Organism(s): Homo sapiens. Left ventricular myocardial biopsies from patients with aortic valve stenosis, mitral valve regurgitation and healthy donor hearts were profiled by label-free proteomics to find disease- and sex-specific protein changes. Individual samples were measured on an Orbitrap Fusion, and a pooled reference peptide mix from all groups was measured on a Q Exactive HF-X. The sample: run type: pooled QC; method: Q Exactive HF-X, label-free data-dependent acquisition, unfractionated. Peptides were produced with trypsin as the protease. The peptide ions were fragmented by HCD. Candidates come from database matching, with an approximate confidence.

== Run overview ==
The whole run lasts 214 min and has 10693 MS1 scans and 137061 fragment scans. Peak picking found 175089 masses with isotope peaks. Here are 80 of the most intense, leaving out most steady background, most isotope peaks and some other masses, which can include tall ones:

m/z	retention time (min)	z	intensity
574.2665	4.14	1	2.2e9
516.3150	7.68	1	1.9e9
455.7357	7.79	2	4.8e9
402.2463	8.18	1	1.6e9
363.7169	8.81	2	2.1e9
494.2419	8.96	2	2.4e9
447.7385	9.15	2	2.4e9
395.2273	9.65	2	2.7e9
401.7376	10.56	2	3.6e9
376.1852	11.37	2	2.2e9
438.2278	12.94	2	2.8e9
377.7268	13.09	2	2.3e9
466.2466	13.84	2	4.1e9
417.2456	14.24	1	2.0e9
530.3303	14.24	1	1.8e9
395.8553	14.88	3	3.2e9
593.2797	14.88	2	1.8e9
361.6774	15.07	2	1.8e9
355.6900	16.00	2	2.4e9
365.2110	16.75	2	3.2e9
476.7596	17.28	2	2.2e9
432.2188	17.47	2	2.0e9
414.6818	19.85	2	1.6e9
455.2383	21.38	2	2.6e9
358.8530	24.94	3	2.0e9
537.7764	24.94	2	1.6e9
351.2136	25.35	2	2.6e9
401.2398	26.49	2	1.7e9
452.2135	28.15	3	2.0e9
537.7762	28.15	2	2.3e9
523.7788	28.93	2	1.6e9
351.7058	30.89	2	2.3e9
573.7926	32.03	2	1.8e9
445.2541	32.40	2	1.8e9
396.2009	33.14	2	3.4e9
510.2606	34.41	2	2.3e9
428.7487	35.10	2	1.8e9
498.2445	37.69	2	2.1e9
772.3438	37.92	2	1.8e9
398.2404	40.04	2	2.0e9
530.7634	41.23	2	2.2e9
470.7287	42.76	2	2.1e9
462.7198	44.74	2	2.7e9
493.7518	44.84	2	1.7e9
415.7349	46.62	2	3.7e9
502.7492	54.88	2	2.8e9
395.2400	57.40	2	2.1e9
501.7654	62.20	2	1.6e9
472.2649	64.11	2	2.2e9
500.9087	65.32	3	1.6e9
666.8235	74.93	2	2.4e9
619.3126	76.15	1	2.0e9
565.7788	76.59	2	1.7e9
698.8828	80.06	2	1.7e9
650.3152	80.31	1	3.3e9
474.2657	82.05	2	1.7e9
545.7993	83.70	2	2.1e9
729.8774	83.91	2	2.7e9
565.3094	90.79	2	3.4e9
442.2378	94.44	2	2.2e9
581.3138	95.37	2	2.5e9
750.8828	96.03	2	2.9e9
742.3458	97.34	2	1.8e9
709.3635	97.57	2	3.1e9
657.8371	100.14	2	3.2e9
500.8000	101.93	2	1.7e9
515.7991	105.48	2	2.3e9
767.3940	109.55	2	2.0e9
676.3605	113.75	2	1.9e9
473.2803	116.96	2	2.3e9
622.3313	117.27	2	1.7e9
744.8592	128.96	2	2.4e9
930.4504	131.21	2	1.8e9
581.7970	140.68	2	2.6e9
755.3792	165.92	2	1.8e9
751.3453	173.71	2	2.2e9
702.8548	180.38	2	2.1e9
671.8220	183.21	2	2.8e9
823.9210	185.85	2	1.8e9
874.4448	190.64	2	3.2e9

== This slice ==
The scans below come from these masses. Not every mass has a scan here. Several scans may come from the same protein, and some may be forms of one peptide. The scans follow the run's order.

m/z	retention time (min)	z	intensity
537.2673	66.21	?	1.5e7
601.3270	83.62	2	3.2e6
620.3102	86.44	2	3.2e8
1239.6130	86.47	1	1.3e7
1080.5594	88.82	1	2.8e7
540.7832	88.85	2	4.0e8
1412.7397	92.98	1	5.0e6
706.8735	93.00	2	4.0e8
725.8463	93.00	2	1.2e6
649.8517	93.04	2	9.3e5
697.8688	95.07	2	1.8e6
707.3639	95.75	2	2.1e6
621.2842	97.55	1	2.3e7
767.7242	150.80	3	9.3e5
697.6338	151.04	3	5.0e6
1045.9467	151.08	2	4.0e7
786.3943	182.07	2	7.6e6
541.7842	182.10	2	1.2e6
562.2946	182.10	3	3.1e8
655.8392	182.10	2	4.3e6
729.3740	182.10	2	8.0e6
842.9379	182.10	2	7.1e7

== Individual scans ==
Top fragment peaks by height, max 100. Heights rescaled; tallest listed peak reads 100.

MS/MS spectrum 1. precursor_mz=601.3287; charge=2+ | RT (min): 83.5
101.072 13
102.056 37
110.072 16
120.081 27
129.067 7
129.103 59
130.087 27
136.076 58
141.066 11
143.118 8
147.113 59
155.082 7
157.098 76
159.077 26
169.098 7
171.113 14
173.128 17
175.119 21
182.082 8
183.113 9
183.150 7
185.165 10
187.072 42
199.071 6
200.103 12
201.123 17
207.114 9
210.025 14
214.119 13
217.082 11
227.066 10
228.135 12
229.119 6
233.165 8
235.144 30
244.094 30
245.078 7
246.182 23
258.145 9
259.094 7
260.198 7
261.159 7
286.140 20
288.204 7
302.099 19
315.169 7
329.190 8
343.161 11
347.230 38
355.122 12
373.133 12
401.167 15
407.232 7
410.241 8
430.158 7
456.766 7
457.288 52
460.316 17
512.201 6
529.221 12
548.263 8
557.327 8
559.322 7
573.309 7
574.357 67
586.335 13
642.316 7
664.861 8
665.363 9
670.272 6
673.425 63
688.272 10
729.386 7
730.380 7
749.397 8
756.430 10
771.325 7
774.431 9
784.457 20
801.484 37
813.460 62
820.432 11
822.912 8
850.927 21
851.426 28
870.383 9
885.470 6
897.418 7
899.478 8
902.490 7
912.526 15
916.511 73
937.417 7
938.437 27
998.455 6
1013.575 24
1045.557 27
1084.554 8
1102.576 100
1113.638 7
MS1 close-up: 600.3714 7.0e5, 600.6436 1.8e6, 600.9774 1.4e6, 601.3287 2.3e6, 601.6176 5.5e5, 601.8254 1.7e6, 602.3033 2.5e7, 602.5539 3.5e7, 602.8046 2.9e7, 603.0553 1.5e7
Candidates:
  VGEDQVNLTVK 99%
Source protein: Myosin-binding protein C, cardiac-type (MYBPC3, Q14896)
Assignments: 101.07: immonium Q, 102.06: immonium E, 129.10: a2, 130.09: y1-NH3, 147.11: y1, 157.10: b2, 159.08: internal GE-CO, 173.13: internal TV-CO, 183.11: internal TV-H2O, 187.07: internal GE, 201.12: internal TV, 214.12: internal VN, 217.08: internal ED-CO, 227.07: internal ED-H2O, 228.14: internal QV, 244.09: internal DQ, 245.08: internal ED, 246.18: y2, 258.15: a3, 286.14: b3, 302.10: internal GED, 343.16: internal DQV, 347.23: y3, 373.13: internal EDQ, 401.17: b4, 430.16: internal GEDQ, 460.32: y4, 512.20: b5-NH3, 529.22: b5, 557.33: y5-NH3, 574.36: y5, 673.43: y6, 784.46: y7-NH3, 801.48: y7, 899.48: y8-NH3, 916.51: y8, 1045.56: y9, 1102.58: y10

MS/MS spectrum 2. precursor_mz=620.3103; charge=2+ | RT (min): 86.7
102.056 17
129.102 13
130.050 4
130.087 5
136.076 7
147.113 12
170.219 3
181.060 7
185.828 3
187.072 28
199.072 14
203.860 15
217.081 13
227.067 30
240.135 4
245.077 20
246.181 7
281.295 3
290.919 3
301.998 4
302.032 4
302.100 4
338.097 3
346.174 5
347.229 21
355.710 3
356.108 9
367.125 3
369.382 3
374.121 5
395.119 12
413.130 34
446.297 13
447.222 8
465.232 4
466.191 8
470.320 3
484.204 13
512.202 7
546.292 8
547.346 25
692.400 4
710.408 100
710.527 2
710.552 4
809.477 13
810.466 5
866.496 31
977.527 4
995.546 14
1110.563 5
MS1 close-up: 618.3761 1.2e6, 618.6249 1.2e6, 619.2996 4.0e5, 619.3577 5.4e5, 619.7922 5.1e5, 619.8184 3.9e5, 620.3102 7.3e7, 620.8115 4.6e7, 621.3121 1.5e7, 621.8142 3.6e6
Candidates:
  EDEGVYTVTVK 99%
Source protein: Myosin-binding protein C, cardiac-type (MYBPC3, Q14896)
Assignments: 102.06: a1, 129.10: y1-H2O, 130.09: y1-NH3, 136.08: immonium Y, 147.11: y1, 187.07: internal EG, 217.08: a2, 227.07: b2-H2O, 245.08: b2, 246.18: y2, 302.10: internal DEG, 347.23: y3, 355.71: y6 2+, 356.11: b3-H2O, 374.12: b3, 413.13: b4-H2O, 446.30: y4, 465.23: internal YTVT, 512.20: b5-H2O, 547.35: y5, 692.40: y6-H2O, 710.41: y6, 809.48: y7, 866.50: y8, 977.53: y9-H2O, 995.55: y9, 1110.56: y10

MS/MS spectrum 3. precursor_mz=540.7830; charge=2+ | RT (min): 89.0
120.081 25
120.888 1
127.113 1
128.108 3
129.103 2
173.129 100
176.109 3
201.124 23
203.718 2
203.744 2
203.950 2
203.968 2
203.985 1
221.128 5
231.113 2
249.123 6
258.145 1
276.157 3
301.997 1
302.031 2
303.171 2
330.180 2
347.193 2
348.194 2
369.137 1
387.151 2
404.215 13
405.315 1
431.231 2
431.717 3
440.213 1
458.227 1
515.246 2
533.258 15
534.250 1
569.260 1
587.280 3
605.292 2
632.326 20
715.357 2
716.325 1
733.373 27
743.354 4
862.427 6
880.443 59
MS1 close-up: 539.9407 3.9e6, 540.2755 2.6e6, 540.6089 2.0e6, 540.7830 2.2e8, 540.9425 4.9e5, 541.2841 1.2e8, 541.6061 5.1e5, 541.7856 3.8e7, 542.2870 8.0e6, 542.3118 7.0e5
Candidates:
  SIFTVEGAEK 99%
Source protein: Myosin-binding protein C, cardiac-type (MYBPC3, Q14896)
Assignments: 120.08: immonium F, 129.10: y1-H2O, 173.13: a2, 201.12: b2, 221.13: internal FT-CO, 231.11: internal FT-H2O, 249.12: internal FT, 258.15: y2-H2O, 276.16: y2, 330.18: b3-H2O, 347.19: y3, 348.19: b3, 387.15: internal EGAE, 404.22: y4, 431.23: b4-H2O, 431.72: y8-H2O 2+, 515.25: y5-H2O, 533.26: y5, 632.33: y6, 715.36: y7-H2O, 733.37: y7, 862.43: y8-H2O, 880.44: y8

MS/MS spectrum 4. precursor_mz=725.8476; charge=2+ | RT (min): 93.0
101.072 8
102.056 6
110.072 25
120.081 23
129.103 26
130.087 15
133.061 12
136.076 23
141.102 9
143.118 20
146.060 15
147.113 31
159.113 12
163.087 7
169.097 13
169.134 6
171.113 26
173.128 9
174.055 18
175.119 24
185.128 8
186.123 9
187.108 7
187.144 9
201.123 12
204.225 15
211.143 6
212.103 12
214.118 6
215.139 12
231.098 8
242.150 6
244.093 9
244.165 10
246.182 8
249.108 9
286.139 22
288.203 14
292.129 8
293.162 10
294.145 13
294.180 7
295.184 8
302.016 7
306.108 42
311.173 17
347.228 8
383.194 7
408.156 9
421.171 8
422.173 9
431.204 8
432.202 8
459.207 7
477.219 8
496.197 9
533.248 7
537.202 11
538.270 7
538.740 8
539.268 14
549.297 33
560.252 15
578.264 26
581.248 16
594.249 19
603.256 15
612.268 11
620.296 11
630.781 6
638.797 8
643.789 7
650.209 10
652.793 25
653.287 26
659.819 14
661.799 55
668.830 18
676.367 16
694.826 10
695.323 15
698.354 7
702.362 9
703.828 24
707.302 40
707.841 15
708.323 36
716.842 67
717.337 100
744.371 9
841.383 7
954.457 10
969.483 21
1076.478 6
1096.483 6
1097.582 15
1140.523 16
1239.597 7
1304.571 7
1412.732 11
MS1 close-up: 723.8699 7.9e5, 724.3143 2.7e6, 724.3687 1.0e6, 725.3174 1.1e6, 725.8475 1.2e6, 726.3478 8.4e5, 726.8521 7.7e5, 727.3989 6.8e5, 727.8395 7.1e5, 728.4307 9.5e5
Compared with scan 1, this peptide measures about 249.04 Da heavier. Recurring here: scan 1's y1, y2 and y3. Moved by the same mass: that scan's b4 to 650.21 (b6 here).
Candidates:
  NPVGEDQVNLTVK, carrying a calcium ion in place of two protons (+37.947 Da) at an undetermined site 90%
Source protein: Myosin-binding protein C, cardiac-type (MYBPC3, Q14896)
Assignments: 101.07: immonium Q, 102.06: immonium E, 129.10: y1-H2O, 130.09: y1-NH3, 147.11: y1, 212.10: b2, 246.18: y2, 286.14: internal VGE, 293.16: b3-H2O, 294.15: b3-NH3, 311.17: b3, 347.23: y3, 383.19: internal PVGE, 533.25: y9-H2O 2+, 620.30: y11 2+, 650.21: b6, 659.82: y12-H2O 2+, 668.83: y12 2+, 716.84: p-H2O 2+, 717.34: p-NH3 2+, 954.46: y8, 1140.52: y10, 1239.60: y11, 1304.57: b12

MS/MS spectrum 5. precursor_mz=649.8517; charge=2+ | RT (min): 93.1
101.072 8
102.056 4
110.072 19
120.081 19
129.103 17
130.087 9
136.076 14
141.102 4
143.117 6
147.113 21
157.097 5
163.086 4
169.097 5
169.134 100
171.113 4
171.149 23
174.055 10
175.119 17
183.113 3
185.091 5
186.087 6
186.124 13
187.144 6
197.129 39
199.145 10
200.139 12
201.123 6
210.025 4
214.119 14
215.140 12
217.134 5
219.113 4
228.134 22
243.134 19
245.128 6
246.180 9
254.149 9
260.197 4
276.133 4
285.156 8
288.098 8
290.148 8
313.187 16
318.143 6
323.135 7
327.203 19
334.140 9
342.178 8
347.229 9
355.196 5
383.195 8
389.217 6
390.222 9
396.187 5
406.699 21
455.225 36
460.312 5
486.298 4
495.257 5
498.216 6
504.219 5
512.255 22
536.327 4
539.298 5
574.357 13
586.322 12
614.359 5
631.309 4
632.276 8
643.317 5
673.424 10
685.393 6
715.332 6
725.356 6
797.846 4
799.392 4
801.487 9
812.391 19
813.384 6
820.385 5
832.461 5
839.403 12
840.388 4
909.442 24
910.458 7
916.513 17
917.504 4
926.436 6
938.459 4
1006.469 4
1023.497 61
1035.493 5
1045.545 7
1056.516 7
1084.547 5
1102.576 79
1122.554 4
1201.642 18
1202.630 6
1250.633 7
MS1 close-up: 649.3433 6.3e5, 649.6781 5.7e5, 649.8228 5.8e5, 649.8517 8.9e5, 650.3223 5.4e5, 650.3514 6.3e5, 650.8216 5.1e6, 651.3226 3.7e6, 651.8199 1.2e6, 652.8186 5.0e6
Against scan 1, this peptide measures about 97.05 Da heavier. The peaks in common include scan 1's y3, y4, y5, y6, y7, y8, y9 and y10. Shifted by that mass: that scan's b2 to 254.15 (b3 here), b3 to 383.20 (b4 here), b4 to 498.22 (b5 here).
Candidates:
  PVGEDQVNLTVK 99%
Source protein: Myosin-binding protein C, cardiac-type (MYBPC3, Q14896)
Assignments: 101.07: immonium Q, 102.06: immonium E, 129.10: y1-H2O, 130.09: y1-NH3, 147.11: y1, 169.13: a2, 197.13: b2, 246.18: y2, 254.15: b3, 327.20: internal VNL, 342.18: internal QVN, 347.23: y3, 355.20: a4, 383.20: b4, 460.31: y4, 498.22: b5, 574.36: y5, 673.42: y6, 725.36: b7, 801.49: y7, 839.40: b8, 916.51: y8, 1035.49: b10-H2O, 1045.55: y9, 1084.55: y10-H2O, 1102.58: y10, 1201.64: y11

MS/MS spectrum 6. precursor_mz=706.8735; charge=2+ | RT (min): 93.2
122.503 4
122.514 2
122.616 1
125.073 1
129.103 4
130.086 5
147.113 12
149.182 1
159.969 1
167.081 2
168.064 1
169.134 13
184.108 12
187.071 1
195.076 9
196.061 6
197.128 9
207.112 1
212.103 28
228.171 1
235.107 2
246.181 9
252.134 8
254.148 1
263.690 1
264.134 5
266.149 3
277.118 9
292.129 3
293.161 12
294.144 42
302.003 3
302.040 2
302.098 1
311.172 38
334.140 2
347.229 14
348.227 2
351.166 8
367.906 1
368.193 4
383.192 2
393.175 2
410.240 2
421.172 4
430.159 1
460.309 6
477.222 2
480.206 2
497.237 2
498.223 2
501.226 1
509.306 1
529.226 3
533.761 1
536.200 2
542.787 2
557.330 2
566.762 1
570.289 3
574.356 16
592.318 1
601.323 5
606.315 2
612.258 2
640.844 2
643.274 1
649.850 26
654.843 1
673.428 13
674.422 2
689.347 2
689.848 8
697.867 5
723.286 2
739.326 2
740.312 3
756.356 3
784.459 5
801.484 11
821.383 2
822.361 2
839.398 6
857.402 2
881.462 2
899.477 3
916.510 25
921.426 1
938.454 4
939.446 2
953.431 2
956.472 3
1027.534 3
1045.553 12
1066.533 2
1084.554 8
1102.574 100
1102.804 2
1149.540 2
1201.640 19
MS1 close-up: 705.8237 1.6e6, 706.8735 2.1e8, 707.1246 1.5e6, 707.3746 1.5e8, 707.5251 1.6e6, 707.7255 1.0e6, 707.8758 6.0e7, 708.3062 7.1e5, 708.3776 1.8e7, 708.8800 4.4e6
Against scan 4, this peptide measures about 37.95 Da lighter. Recurring here: that scan's b2, b3, y1, y2 and y3. Moved by the same mass, divided by the ion's charge: that scan's b6 to 612.26, y8 to 916.51, y10 to 1102.57, y11 to 1201.64, y11 2+ to 601.32.
Candidates:
  NPVGEDQVNLTVK 99%
Source protein: Myosin-binding protein C, cardiac-type (MYBPC3, Q14896)
Assignments: 129.10: y1-H2O, 130.09: y1-NH3, 147.11: y1, 169.13: internal PV-CO, 184.11: a2, 187.07: internal GE, 195.08: b2-NH3, 197.13: internal PV, 212.10: b2, 228.17: y2-H2O, 246.18: y2, 254.15: internal PVG, 293.16: b3-H2O, 294.14: b3-NH3, 302.10: internal GED, 311.17: b3, 347.23: y3, 351.17: b4-NH3, 368.19: b4, 383.19: internal PVGE, 430.16: internal GEDQ, 460.31: y4, 480.21: b5-NH3, 497.24: b5, 498.22: internal PVGED, 542.79: y10-H2O 2+, 557.33: y5-NH3, 574.36: y5, 592.32: y11-H2O 2+, 601.32: y11 2+, 612.26: b6, 640.84: y12-H2O 2+, 649.85: y12 2+, 673.43: y6, 697.87: p-H2O 2+, 784.46: y7-NH3, 801.48: y7, 821.38: b8-H2O, 822.36: b8-NH3, 839.40: b8, 899.48: y8-NH3, 916.51: y8, 953.43: b9, 1027.53: y9-H2O, 1045.55: y9, 1084.55: y10-H2O, 1102.57: y10, 1201.64: y11

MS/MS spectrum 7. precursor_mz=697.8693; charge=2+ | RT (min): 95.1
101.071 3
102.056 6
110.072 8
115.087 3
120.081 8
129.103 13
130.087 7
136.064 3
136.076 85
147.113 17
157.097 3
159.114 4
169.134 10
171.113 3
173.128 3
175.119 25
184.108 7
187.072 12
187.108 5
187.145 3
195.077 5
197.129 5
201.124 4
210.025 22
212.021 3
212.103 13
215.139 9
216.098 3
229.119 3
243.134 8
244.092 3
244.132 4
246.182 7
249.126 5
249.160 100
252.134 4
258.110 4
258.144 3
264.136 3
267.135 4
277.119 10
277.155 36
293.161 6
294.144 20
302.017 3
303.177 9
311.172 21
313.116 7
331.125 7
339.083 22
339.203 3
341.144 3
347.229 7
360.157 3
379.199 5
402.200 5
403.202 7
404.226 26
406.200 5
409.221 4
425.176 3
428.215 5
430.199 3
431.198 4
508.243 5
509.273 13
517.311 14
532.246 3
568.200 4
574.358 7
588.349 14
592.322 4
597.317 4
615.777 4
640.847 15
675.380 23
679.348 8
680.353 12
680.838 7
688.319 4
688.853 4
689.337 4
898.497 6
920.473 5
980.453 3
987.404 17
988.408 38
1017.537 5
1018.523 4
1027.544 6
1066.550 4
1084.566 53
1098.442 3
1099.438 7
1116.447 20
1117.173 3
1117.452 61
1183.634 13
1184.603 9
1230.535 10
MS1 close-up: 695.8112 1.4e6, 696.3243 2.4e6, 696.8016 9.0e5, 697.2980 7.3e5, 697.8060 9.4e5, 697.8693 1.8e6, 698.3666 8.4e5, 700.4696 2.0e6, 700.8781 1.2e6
Relative to scan 6, this peptide measures about 18.01 Da lighter. Recurring here: that scan's b2, b3, y1, y2, y3 and y5. Moved by the same mass, divided by the ion's charge: scan 6's y8 to 898.50, y9 to 1027.54, y10 to 1084.57, y11 to 1183.63, y11 2+ to 592.32.
Candidates:
  NPVGED(-18.01)QVNLTVK 80%
Source protein: Myosin-binding protein C, cardiac-type (MYBPC3, Q14896), if the peptide is right
Assignments: 101.07: immonium Q, 102.06: immonium E, 129.10: y1-H2O, 130.09: y1-NH3, 147.11: y1, 184.11: a2, 195.08: b2-NH3, 212.10: b2, 246.18: y2, 293.16: b3-H2O, 294.14: b3-NH3, 311.17: b3, 347.23: y3, 574.36: y5, 592.32: y11 2+, 640.85: y12 2+, 898.50: y8, 1027.54: y9, 1066.55: y10-H2O, 1084.57: y10, 1183.63: y11

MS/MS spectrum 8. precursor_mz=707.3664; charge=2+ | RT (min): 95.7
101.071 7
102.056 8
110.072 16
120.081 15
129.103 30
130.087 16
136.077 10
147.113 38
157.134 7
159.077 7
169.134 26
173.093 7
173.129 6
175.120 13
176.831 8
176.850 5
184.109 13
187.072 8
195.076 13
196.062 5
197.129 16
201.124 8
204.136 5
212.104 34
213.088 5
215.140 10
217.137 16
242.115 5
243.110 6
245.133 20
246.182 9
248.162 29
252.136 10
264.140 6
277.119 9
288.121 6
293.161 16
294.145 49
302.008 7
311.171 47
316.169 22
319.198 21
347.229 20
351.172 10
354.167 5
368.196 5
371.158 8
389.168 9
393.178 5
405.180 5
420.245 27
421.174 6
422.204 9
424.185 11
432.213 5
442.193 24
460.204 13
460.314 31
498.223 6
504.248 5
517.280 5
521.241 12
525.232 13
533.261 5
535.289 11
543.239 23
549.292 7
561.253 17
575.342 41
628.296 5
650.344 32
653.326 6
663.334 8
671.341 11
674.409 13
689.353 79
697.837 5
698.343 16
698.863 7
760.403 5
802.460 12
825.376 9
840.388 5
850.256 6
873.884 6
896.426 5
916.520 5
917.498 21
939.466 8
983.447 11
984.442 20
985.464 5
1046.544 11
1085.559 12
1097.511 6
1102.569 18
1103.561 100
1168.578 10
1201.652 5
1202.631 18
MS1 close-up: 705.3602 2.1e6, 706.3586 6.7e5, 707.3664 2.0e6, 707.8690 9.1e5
Compared with scan 6, this peptide measures about 0.99 Da heavier. The peaks in common include that scan's b2, b3, b4, y1, y2, y3 and y4. Shifted by that mass: scan 6's y5 to 575.34, y6 to 674.41, y8 to 917.50, y9 to 1046.54, y10 to 1103.56.
Candidates:
  NPVGEDQVN(+0.98)LTVK 99%
Source protein: Myosin-binding protein C, cardiac-type (MYBPC3, Q14896)
Assignments: 101.07: immonium Q, 102.06: immonium E, 129.10: y1-H2O, 130.09: y1-NH3, 147.11: y1, 184.11: a2, 195.08: b2-NH3, 212.10: b2, 246.18: y2, 293.16: b3-H2O, 294.15: b3-NH3, 311.17: b3, 347.23: y3, 351.17: b4-NH3, 368.20: b4, 460.31: y4, 498.22: internal PVGED, 575.34: y5, 650.34: y12 2+, 674.41: y6, 917.50: y8, 1046.54: y9, 1085.56: y10-H2O, 1103.56: y10, 1202.63: y11

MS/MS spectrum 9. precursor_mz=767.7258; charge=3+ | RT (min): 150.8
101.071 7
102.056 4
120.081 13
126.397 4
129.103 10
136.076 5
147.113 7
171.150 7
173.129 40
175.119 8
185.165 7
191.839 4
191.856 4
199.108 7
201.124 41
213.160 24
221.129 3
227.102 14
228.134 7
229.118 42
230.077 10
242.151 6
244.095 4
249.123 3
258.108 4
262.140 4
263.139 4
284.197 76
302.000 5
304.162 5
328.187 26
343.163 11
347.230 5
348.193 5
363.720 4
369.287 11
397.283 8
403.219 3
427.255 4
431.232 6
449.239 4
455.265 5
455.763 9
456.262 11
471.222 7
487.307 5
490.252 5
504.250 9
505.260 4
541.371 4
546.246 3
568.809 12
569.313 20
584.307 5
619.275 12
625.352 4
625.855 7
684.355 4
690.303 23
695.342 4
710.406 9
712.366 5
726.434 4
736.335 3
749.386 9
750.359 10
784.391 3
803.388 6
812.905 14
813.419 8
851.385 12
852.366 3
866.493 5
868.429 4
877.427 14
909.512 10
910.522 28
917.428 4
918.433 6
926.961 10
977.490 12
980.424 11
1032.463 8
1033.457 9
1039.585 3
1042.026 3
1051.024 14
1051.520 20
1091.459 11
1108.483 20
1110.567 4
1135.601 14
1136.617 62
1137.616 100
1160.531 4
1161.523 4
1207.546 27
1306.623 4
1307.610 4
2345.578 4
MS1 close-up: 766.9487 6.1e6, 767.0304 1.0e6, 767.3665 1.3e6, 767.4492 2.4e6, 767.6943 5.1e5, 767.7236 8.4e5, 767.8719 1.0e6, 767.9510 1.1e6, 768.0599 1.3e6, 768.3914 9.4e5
Relative to scan 2, this peptide measures about 1061.55 Da heavier. Recurring here: that scan's y1, y3, y6, y8 and y10. Moved by the same mass: scan 2's b2 to 1306.62 (b12 here).
Candidates:
  SIFTVEGAEKEDEGVYTVTVK 99%
Source protein: Myosin-binding protein C, cardiac-type (MYBPC3, Q14896)
Assignments: 102.06: immonium E, 120.08: immonium F, 129.10: y1-H2O, 136.08: immonium Y, 147.11: y1, 173.13: a2, 201.12: b2, 258.11: internal EGA, 347.23: y3, 348.19: b3, 431.23: b4-H2O, 449.24: b4, 684.36: y12 2+, 710.41: y6, 784.39: y14 2+, 812.91: y15 2+, 866.49: y8, 868.43: y16-H2O 2+, 877.43: y16 2+, 926.96: y17 2+, 977.49: y18 2+, 1042.03: y19-H2O 2+, 1051.02: y19 2+, 1051.52: y19 2+ M+1, 1110.57: y10, 1306.62: b12
Probably mixed in: NDLQLQVQAEQDNLADAEER [z=3] - 175.12: y1, 230.08: b2, 304.16: y2, 343.16: b3, 471.22: b4, 584.31: b5, 690.30: y6, 712.37: b6, 803.39: y7, 917.43: y8, 1032.46: y9

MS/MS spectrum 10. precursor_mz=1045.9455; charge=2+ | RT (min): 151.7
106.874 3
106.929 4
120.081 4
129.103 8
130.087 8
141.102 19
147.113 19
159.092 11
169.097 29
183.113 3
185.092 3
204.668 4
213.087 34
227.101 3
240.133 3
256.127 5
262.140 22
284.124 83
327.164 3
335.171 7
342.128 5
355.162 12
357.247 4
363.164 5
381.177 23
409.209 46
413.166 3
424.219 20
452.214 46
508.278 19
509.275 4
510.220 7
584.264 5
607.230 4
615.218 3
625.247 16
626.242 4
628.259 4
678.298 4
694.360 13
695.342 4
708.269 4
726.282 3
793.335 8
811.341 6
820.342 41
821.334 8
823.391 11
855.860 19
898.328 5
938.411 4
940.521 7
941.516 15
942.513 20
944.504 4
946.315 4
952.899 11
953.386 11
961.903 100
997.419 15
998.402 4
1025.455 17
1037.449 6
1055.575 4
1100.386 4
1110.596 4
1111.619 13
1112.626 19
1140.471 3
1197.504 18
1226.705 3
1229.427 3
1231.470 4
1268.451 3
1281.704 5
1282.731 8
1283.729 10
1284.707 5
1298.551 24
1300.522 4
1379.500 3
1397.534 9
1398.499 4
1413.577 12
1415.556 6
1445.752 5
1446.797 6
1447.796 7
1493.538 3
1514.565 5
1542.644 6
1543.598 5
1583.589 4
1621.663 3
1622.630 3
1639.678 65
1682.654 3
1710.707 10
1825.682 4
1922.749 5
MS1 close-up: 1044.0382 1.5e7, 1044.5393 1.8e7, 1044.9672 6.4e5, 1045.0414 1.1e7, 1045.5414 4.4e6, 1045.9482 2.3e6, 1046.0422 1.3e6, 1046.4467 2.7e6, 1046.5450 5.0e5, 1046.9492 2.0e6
Candidates:
  PAPDAPEDTGDSDEWVFDK 99%
Source protein: Myosin-binding protein C, cardiac-type (MYBPC3, Q14896)
Assignments: 120.08: immonium F, 129.10: y1-H2O, 130.09: y1-NH3, 141.10: a2, 147.11: y1, 159.09: immonium W, 169.10: b2, 185.09: internal PD-CO, 213.09: internal PD, 227.10: internal PE, 262.14: y2, 284.12: internal APD, 342.13: internal PED, 355.16: internal APDA, 363.16: b4-H2O, 381.18: b4, 409.21: y3, 413.17: internal DAPE, 424.22: a5, 452.21: b5, 508.28: y4, 510.22: internal PDAPE, 625.25: internal PDAPED, 694.36: y5, 793.34: b8, 811.34: y14-H2O 2+, 820.34: y14 2+, 823.39: y6, 855.86: y15 2+, 952.90: y17-H2O 2+, 953.39: y17-NH3 2+, 961.90: y17 2+, 997.42: y18 2+, 1025.46: y8, 1140.47: y9, 1197.50: y10, 1298.55: y11, 1397.53: b14, 1413.58: y12, 1621.66: y14-H2O, 1622.63: y14-NH3, 1639.68: y14, 1710.71: y15

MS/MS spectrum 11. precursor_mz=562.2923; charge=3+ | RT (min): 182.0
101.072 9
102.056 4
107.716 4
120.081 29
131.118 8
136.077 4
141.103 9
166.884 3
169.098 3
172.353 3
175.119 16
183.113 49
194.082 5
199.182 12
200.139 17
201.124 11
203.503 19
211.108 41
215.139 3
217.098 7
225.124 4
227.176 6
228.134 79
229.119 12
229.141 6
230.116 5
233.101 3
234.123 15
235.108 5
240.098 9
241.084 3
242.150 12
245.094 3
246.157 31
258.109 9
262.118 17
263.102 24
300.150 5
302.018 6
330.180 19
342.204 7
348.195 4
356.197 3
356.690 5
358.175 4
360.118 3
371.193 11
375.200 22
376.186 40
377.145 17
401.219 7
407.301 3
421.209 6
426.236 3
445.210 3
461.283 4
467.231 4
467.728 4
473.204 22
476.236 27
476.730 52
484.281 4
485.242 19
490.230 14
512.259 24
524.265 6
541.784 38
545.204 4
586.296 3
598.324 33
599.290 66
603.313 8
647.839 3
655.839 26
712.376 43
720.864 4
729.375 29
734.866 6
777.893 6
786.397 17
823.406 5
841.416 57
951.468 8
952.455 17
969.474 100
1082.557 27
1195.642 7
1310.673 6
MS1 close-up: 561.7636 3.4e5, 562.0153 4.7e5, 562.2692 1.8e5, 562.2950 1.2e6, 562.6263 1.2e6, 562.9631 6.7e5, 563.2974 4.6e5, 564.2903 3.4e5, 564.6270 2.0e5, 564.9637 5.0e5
Candidates:
  LNFDLIQELSHEAR 99%
Source protein: Myosin-binding protein C, cardiac-type (MYBPC3, Q14896)
Assignments: 101.07: immonium Q, 102.06: immonium E, 120.08: immonium F, 175.12: y1, 183.11: internal LS-H2O, 199.18: internal LI-CO, 200.14: a2, 201.12: internal LS, 211.11: b2-NH3, 227.18: internal LI, 228.13: b2, 229.12: internal DL, 229.14: b2 M+1, 230.12: internal QE-CO, 234.12: internal NF-CO, 235.11: internal FD-CO, 240.10: internal QE-H2O, 242.15: internal IQ, 246.16: y2, 258.11: internal QE, 262.12: internal NF, 263.10: internal FD, 300.15: y5 2+, 342.20: internal DLI, 356.69: y6 2+, 358.18: b3-NH3, 371.19: internal IQE, 375.20: b3, 376.19: internal FDL, 377.15: internal NFD, 421.21: y7 2+, 473.20: b4-NH3, 476.24: y8-H2O 2+, 476.73: y8-NH3 2+, 485.24: y8 2+, 490.23: b4, 512.26: y4, 541.78: y9 2+, 598.32: y10 2+, 599.29: y5, 603.31: b5, 655.84: b11 2+, 712.38: y6, 720.86: y12-NH3 2+, 729.38: y12 2+, 786.40: y13 2+, 823.41: y7-H2O, 841.42: y7, 951.47: y8-H2O, 952.46: y8-NH3, 969.47: y8, 1082.56: y9, 1195.64: y10, 1310.67: b11

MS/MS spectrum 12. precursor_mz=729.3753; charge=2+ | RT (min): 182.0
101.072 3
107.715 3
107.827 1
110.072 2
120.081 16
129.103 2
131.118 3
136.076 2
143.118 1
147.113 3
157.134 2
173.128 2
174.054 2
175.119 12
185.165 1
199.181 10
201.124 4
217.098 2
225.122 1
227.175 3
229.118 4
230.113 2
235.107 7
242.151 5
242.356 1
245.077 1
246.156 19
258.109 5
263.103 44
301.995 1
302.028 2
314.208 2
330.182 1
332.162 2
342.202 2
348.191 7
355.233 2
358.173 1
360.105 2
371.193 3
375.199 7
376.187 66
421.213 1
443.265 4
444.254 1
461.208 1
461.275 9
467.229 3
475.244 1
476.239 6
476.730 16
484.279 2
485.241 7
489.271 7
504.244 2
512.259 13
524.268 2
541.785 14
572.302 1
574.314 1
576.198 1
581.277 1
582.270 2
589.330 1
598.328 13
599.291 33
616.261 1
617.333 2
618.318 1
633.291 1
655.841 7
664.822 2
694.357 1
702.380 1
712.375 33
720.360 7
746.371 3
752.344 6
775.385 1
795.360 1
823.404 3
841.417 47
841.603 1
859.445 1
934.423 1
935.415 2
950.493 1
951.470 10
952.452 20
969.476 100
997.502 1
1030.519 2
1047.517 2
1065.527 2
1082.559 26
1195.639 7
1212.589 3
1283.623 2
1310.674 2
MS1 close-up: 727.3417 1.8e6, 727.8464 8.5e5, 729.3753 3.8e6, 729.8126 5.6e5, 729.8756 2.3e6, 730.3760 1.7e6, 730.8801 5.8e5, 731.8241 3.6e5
Compared with scan 11, the neutral mass is about 227.12 Da lighter. The two peak together, so the shorter may have broken off the longer in the ion source. Recurring here: scan 11's y7, y7 2+, y8, y8 2+, y9, y9 2+, y10 and y10 2+. Shifted by that mass: scan 11's b4 to 263.10 (b2 here), b5 to 376.19 (b3 here).
Candidates:
  FDLIQELSHEAR 99%
Source protein: Myosin-binding protein C, cardiac-type (MYBPC3, Q14896)
Assignments: 101.07: immonium Q, 110.07: immonium H, 120.08: immonium F, 173.13: internal LS-CO, 175.12: y1, 199.18: internal LI-CO, 201.12: internal LS, 227.18: internal LI, 229.12: internal DL, 230.11: internal QE-CO, 235.11: a2, 242.15: internal IQ, 246.16: y2, 258.11: internal QE, 263.10: b2, 342.20: internal DLI, 348.19: a3, 355.23: internal LIQ, 358.17: b3-H2O, 371.19: internal IQE, 375.20: y3, 376.19: b3, 421.21: y7 2+, 461.28: a4, 467.23: internal ELSH, 476.24: y8-H2O 2+, 476.73: y8-NH3 2+, 484.28: internal LIQE, 485.24: y8 2+, 489.27: b4, 512.26: y4, 541.79: y9 2+, 581.28: y5-H2O, 582.27: y5-NH3, 598.33: y10 2+, 599.29: y5, 617.33: b5, 655.84: y11 2+, 694.36: y6-H2O, 712.38: y6, 746.37: b6, 823.40: y7-H2O, 841.42: y7, 951.47: y8-H2O, 952.45: y8-NH3, 969.48: y8, 1082.56: y9, 1195.64: y10, 1212.59: b10, 1283.62: b11, 1310.67: y11

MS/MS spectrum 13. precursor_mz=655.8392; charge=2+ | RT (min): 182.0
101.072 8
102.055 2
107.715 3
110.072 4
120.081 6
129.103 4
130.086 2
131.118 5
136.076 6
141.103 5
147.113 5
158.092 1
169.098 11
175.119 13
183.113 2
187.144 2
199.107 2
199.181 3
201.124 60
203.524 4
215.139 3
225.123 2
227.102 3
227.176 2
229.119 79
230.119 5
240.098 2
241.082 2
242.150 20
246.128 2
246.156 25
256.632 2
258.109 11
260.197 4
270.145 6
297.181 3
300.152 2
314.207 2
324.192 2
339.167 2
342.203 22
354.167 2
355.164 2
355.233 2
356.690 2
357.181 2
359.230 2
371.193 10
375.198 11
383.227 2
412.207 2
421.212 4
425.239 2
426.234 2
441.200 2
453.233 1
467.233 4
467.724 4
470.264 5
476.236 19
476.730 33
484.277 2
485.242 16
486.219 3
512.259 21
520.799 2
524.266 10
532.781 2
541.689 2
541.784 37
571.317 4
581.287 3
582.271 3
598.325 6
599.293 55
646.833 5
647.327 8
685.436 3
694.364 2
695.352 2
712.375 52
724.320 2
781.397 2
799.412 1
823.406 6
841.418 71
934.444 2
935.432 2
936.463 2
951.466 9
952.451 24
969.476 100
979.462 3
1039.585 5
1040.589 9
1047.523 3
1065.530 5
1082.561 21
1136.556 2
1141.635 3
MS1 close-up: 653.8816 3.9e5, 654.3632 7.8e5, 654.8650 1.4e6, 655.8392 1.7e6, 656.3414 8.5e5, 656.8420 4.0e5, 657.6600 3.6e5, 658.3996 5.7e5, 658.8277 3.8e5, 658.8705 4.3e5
Compared with scan 12, this peptide measures about 147.07 Da lighter. The two peak together, so the shorter may have broken off the longer in the ion source. The peaks in common include that scan's y4, y7, y7 2+, y8, y8 2+, y9, y9 2+ and y10 2+. Shifted by that mass: that scan's b3 to 229.12 (b2 here), b4 to 342.20 (b3 here), b5 to 470.26 (b4 here), b10 to 1065.53 (b9 here), b11 to 1136.56 (b10 here).
Candidates:
  DLIQELSHEAR 99%
Source protein: Myosin-binding protein C, cardiac-type (MYBPC3, Q14896)
Assignments: 101.07: immonium Q, 102.06: immonium E, 110.07: immonium H, 158.09: y1-NH3, 175.12: y1, 199.18: internal LI-CO, 201.12: a2, 227.18: internal LI, 229.12: b2, 240.10: internal QE-H2O, 242.15: internal IQ, 246.16: y2, 258.11: internal QE, 300.15: y5 2+, 314.21: a3, 324.19: b3-H2O, 342.20: b3, 355.23: internal LIQ, 356.69: y6 2+, 371.19: internal IQE, 375.20: y3, 412.21: y7-H2O 2+, 421.21: y7 2+, 453.23: b4-NH3, 470.26: b4, 476.24: y8-H2O 2+, 476.73: y8-NH3 2+, 484.28: internal LIQE, 485.24: y8 2+, 512.26: y4, 532.78: y9-H2O 2+, 541.78: y9 2+, 581.29: b5-H2O, 582.27: b5-NH3, 598.33: y10 2+, 646.83: p-H2O 2+, 647.33: p-NH3 2+, 823.41: y7-H2O, 841.42: y7, 951.47: y8-H2O, 952.45: y8-NH3, 969.48: y8, 1065.53: b9, 1082.56: y9, 1136.56: b10

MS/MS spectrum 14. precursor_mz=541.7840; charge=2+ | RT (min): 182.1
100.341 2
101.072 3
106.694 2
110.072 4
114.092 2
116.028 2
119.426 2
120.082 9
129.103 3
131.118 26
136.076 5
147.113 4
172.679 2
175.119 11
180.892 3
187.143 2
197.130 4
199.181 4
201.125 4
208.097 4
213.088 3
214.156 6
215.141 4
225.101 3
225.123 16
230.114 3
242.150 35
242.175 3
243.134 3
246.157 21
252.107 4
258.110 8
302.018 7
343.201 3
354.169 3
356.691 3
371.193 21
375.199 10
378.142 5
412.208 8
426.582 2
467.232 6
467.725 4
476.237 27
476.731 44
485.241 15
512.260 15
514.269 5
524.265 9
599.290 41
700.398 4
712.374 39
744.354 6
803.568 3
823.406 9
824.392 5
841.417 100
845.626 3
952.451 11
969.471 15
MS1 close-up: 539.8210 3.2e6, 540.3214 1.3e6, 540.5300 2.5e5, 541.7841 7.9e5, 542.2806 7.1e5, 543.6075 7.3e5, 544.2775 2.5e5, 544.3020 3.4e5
Against scan 13, the neutral mass is about 228.11 Da lighter. The two peak together, so the shorter may have broken off the longer in the ion source. The peaks in common include that scan's y1, y2, y3, y4, y6 2+, y7, y8 and y8 2+. Shifted by that mass: scan 13's b4 to 242.15 (b2 here).
Candidates:
  IQELSHEAR 99%
Source protein: Myosin-binding protein C, cardiac-type (MYBPC3, Q14896)
Assignments: 101.07: immonium Q, 110.07: immonium H, 175.12: y1, 201.13: internal LS, 214.16: a2, 215.14: internal EL-CO, 225.10: internal SH, 225.12: b2-NH3, 230.11: internal QE-CO, 242.15: b2, 243.13: internal EL, 246.16: y2, 258.11: internal QE, 343.20: a3, 354.17: b3-NH3, 356.69: y6 2+, 371.19: b3, 375.20: y3, 412.21: y7-H2O 2+, 476.24: y8-H2O 2+, 476.73: y8-NH3 2+, 485.24: y8 2+, 512.26: y4, 599.29: y5, 712.37: y6, 823.41: y7-H2O, 824.39: y7-NH3, 841.42: y7, 952.45: y8-NH3, 969.47: y8

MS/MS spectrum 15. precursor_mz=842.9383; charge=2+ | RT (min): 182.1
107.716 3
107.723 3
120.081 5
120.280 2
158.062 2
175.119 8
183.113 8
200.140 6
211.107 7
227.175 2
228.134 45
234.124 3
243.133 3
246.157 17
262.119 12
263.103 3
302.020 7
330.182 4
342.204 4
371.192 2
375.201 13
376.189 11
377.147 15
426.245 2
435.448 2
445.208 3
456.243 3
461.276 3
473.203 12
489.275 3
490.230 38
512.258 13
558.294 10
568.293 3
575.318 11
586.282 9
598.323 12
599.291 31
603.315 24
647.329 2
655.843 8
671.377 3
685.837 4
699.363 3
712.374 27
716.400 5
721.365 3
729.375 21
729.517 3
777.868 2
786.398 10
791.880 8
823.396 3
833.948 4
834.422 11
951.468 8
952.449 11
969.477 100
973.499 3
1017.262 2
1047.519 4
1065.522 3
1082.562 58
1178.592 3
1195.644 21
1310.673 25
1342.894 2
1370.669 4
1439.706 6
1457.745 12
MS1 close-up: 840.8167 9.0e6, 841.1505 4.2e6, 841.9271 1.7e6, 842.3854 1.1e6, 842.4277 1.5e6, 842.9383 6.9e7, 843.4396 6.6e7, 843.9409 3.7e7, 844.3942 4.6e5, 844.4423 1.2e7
The same neutral mass as scan 11, at another charge and at about the same time. Recurring here: that scan's y5, y6, y8, y9, y10, y10 2+, y12 2+ and y13 2+.
Candidates:
  LNFDLIQELSHEAR 99%
Source protein: Myosin-binding protein C, cardiac-type (MYBPC3, Q14896)
Assignments: 120.08: immonium F, 175.12: y1, 200.14: a2, 211.11: b2-NH3, 227.18: internal LI, 228.13: b2, 234.12: internal NF-CO, 243.13: internal EL, 246.16: y2, 262.12: internal NF, 263.10: internal FD, 342.20: internal DLI, 371.19: internal IQE, 375.20: b3, 376.19: internal FDL, 377.15: internal NFD, 473.20: b4-NH3, 489.28: internal FDLI, 490.23: b4, 512.26: y4, 575.32: a5, 586.28: b5-NH3, 598.32: y10 2+, 599.29: y5, 603.32: b5, 647.33: b11-NH3 2+, 655.84: b11 2+, 712.37: y6, 716.40: b6, 729.38: y12 2+, 786.40: y13 2+, 834.42: p-NH3 2+, 951.47: y8-H2O, 952.45: y8-NH3, 969.48: y8, 973.50: b8, 1082.56: y9, 1195.64: y10, 1310.67: b11, 1439.71: b12, 1457.75: y12

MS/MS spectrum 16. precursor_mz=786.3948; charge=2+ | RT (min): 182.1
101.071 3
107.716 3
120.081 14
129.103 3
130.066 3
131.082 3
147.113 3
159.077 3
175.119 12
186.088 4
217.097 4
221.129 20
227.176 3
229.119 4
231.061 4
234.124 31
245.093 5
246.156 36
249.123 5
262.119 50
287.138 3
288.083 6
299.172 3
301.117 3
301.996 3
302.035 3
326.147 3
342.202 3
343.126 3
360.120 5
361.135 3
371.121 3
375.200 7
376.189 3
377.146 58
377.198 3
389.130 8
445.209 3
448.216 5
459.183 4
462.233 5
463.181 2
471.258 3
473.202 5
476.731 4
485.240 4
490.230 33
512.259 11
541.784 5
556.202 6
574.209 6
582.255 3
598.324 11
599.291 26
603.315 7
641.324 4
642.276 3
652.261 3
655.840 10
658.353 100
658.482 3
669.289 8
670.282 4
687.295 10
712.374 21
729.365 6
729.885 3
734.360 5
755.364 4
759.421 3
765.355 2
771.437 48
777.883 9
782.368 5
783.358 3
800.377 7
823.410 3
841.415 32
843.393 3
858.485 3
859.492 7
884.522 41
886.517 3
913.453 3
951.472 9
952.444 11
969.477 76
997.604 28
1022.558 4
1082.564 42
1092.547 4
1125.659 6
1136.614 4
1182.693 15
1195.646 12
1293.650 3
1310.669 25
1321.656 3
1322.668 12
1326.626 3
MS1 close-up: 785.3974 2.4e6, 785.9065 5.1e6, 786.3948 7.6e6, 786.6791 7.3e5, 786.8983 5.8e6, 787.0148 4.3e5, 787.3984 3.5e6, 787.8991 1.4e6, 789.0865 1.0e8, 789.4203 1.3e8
Relative to scan 11, this peptide measures about 113.08 Da lighter. The two peak together, so the shorter may have broken off the longer in the ion source. Shared peaks include scan 11's y6, y7, y8, y8 2+, y9, y9 2+, y10 and y10 2+. Shifted by that mass: scan 11's b3 to 262.12 (b2 here), b4 to 377.15 (b3 here), b5 to 490.23 (b4 here).
Candidates:
  NFDLIQELSHEAR 99%
Source protein: Myosin-binding protein C, cardiac-type (MYBPC3, Q14896)
Assignments: 101.07: immonium Q, 120.08: immonium F, 175.12: y1, 227.18: internal LI, 229.12: internal DL, 234.12: a2, 245.09: b2-NH3, 246.16: y2, 262.12: b2, 342.20: internal DLI, 360.12: b3-NH3, 375.20: y3, 376.19: internal FDL, 377.15: b3, 462.23: a4, 473.20: b4-NH3, 476.73: y8-NH3 2+, 485.24: y8 2+, 490.23: b4, 512.26: y4, 541.78: y9 2+, 598.32: y10 2+, 599.29: y5, 603.32: b5, 655.84: y11 2+, 712.37: y6, 777.88: p-NH3 2+, 823.41: y7-H2O, 841.42: y7, 843.39: b7-NH3, 951.47: y8-H2O, 952.44: y8-NH3, 969.48: y8, 1082.56: y9, 1195.65: y10, 1293.65: y11-NH3, 1310.67: y11, 1326.63: b11

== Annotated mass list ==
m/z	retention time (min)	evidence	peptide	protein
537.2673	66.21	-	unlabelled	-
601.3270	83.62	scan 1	VGEDQVNLTVK	MYBPC3
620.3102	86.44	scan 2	EDEGVYTVTVK	MYBPC3
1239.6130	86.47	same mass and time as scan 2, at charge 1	EDEGVYTVTVK	MYBPC3
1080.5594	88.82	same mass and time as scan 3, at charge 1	SIFTVEGAEK	MYBPC3
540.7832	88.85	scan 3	SIFTVEGAEK	MYBPC3
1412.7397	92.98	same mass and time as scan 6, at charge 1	NPVGEDQVNLTVK	MYBPC3
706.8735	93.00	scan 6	NPVGEDQVNLTVK	MYBPC3
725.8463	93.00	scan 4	NPVGEDQVNLTVK + a calcium ion in place of two protons (+37.947 Da) (site open)	MYBPC3
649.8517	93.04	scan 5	PVGEDQVNLTVK	MYBPC3
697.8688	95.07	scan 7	NPVGED(-18.01)QVNLTVK (uncertain)	MYBPC3, if the peptide is right
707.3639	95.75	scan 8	NPVGEDQVN(+0.98)LTVK	MYBPC3
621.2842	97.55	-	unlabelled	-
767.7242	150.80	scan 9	SIFTVEGAEKEDEGVYTVTVK	MYBPC3
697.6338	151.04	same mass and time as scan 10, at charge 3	PAPDAPEDTGDSDEWVFDK	MYBPC3
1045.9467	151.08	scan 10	PAPDAPEDTGDSDEWVFDK	MYBPC3
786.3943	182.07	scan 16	NFDLIQELSHEAR	MYBPC3
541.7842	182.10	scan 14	IQELSHEAR	MYBPC3
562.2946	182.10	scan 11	LNFDLIQELSHEAR	MYBPC3
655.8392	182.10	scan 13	DLIQELSHEAR	MYBPC3
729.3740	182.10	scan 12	FDLIQELSHEAR	MYBPC3
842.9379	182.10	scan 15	LNFDLIQELSHEAR	MYBPC3

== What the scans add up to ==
- Scans 1, 2, 3, 4, 5, 6, 8, 9, 10, 11, 12, 13, 14, 15 and 16: 12 peptides of Myosin-binding protein C, cardiac-type (MYBPC3, Q14896). These scans cover residues 697-715, 734-767 and 821-834 of its 1274 residues. Scan 7 may belong here too.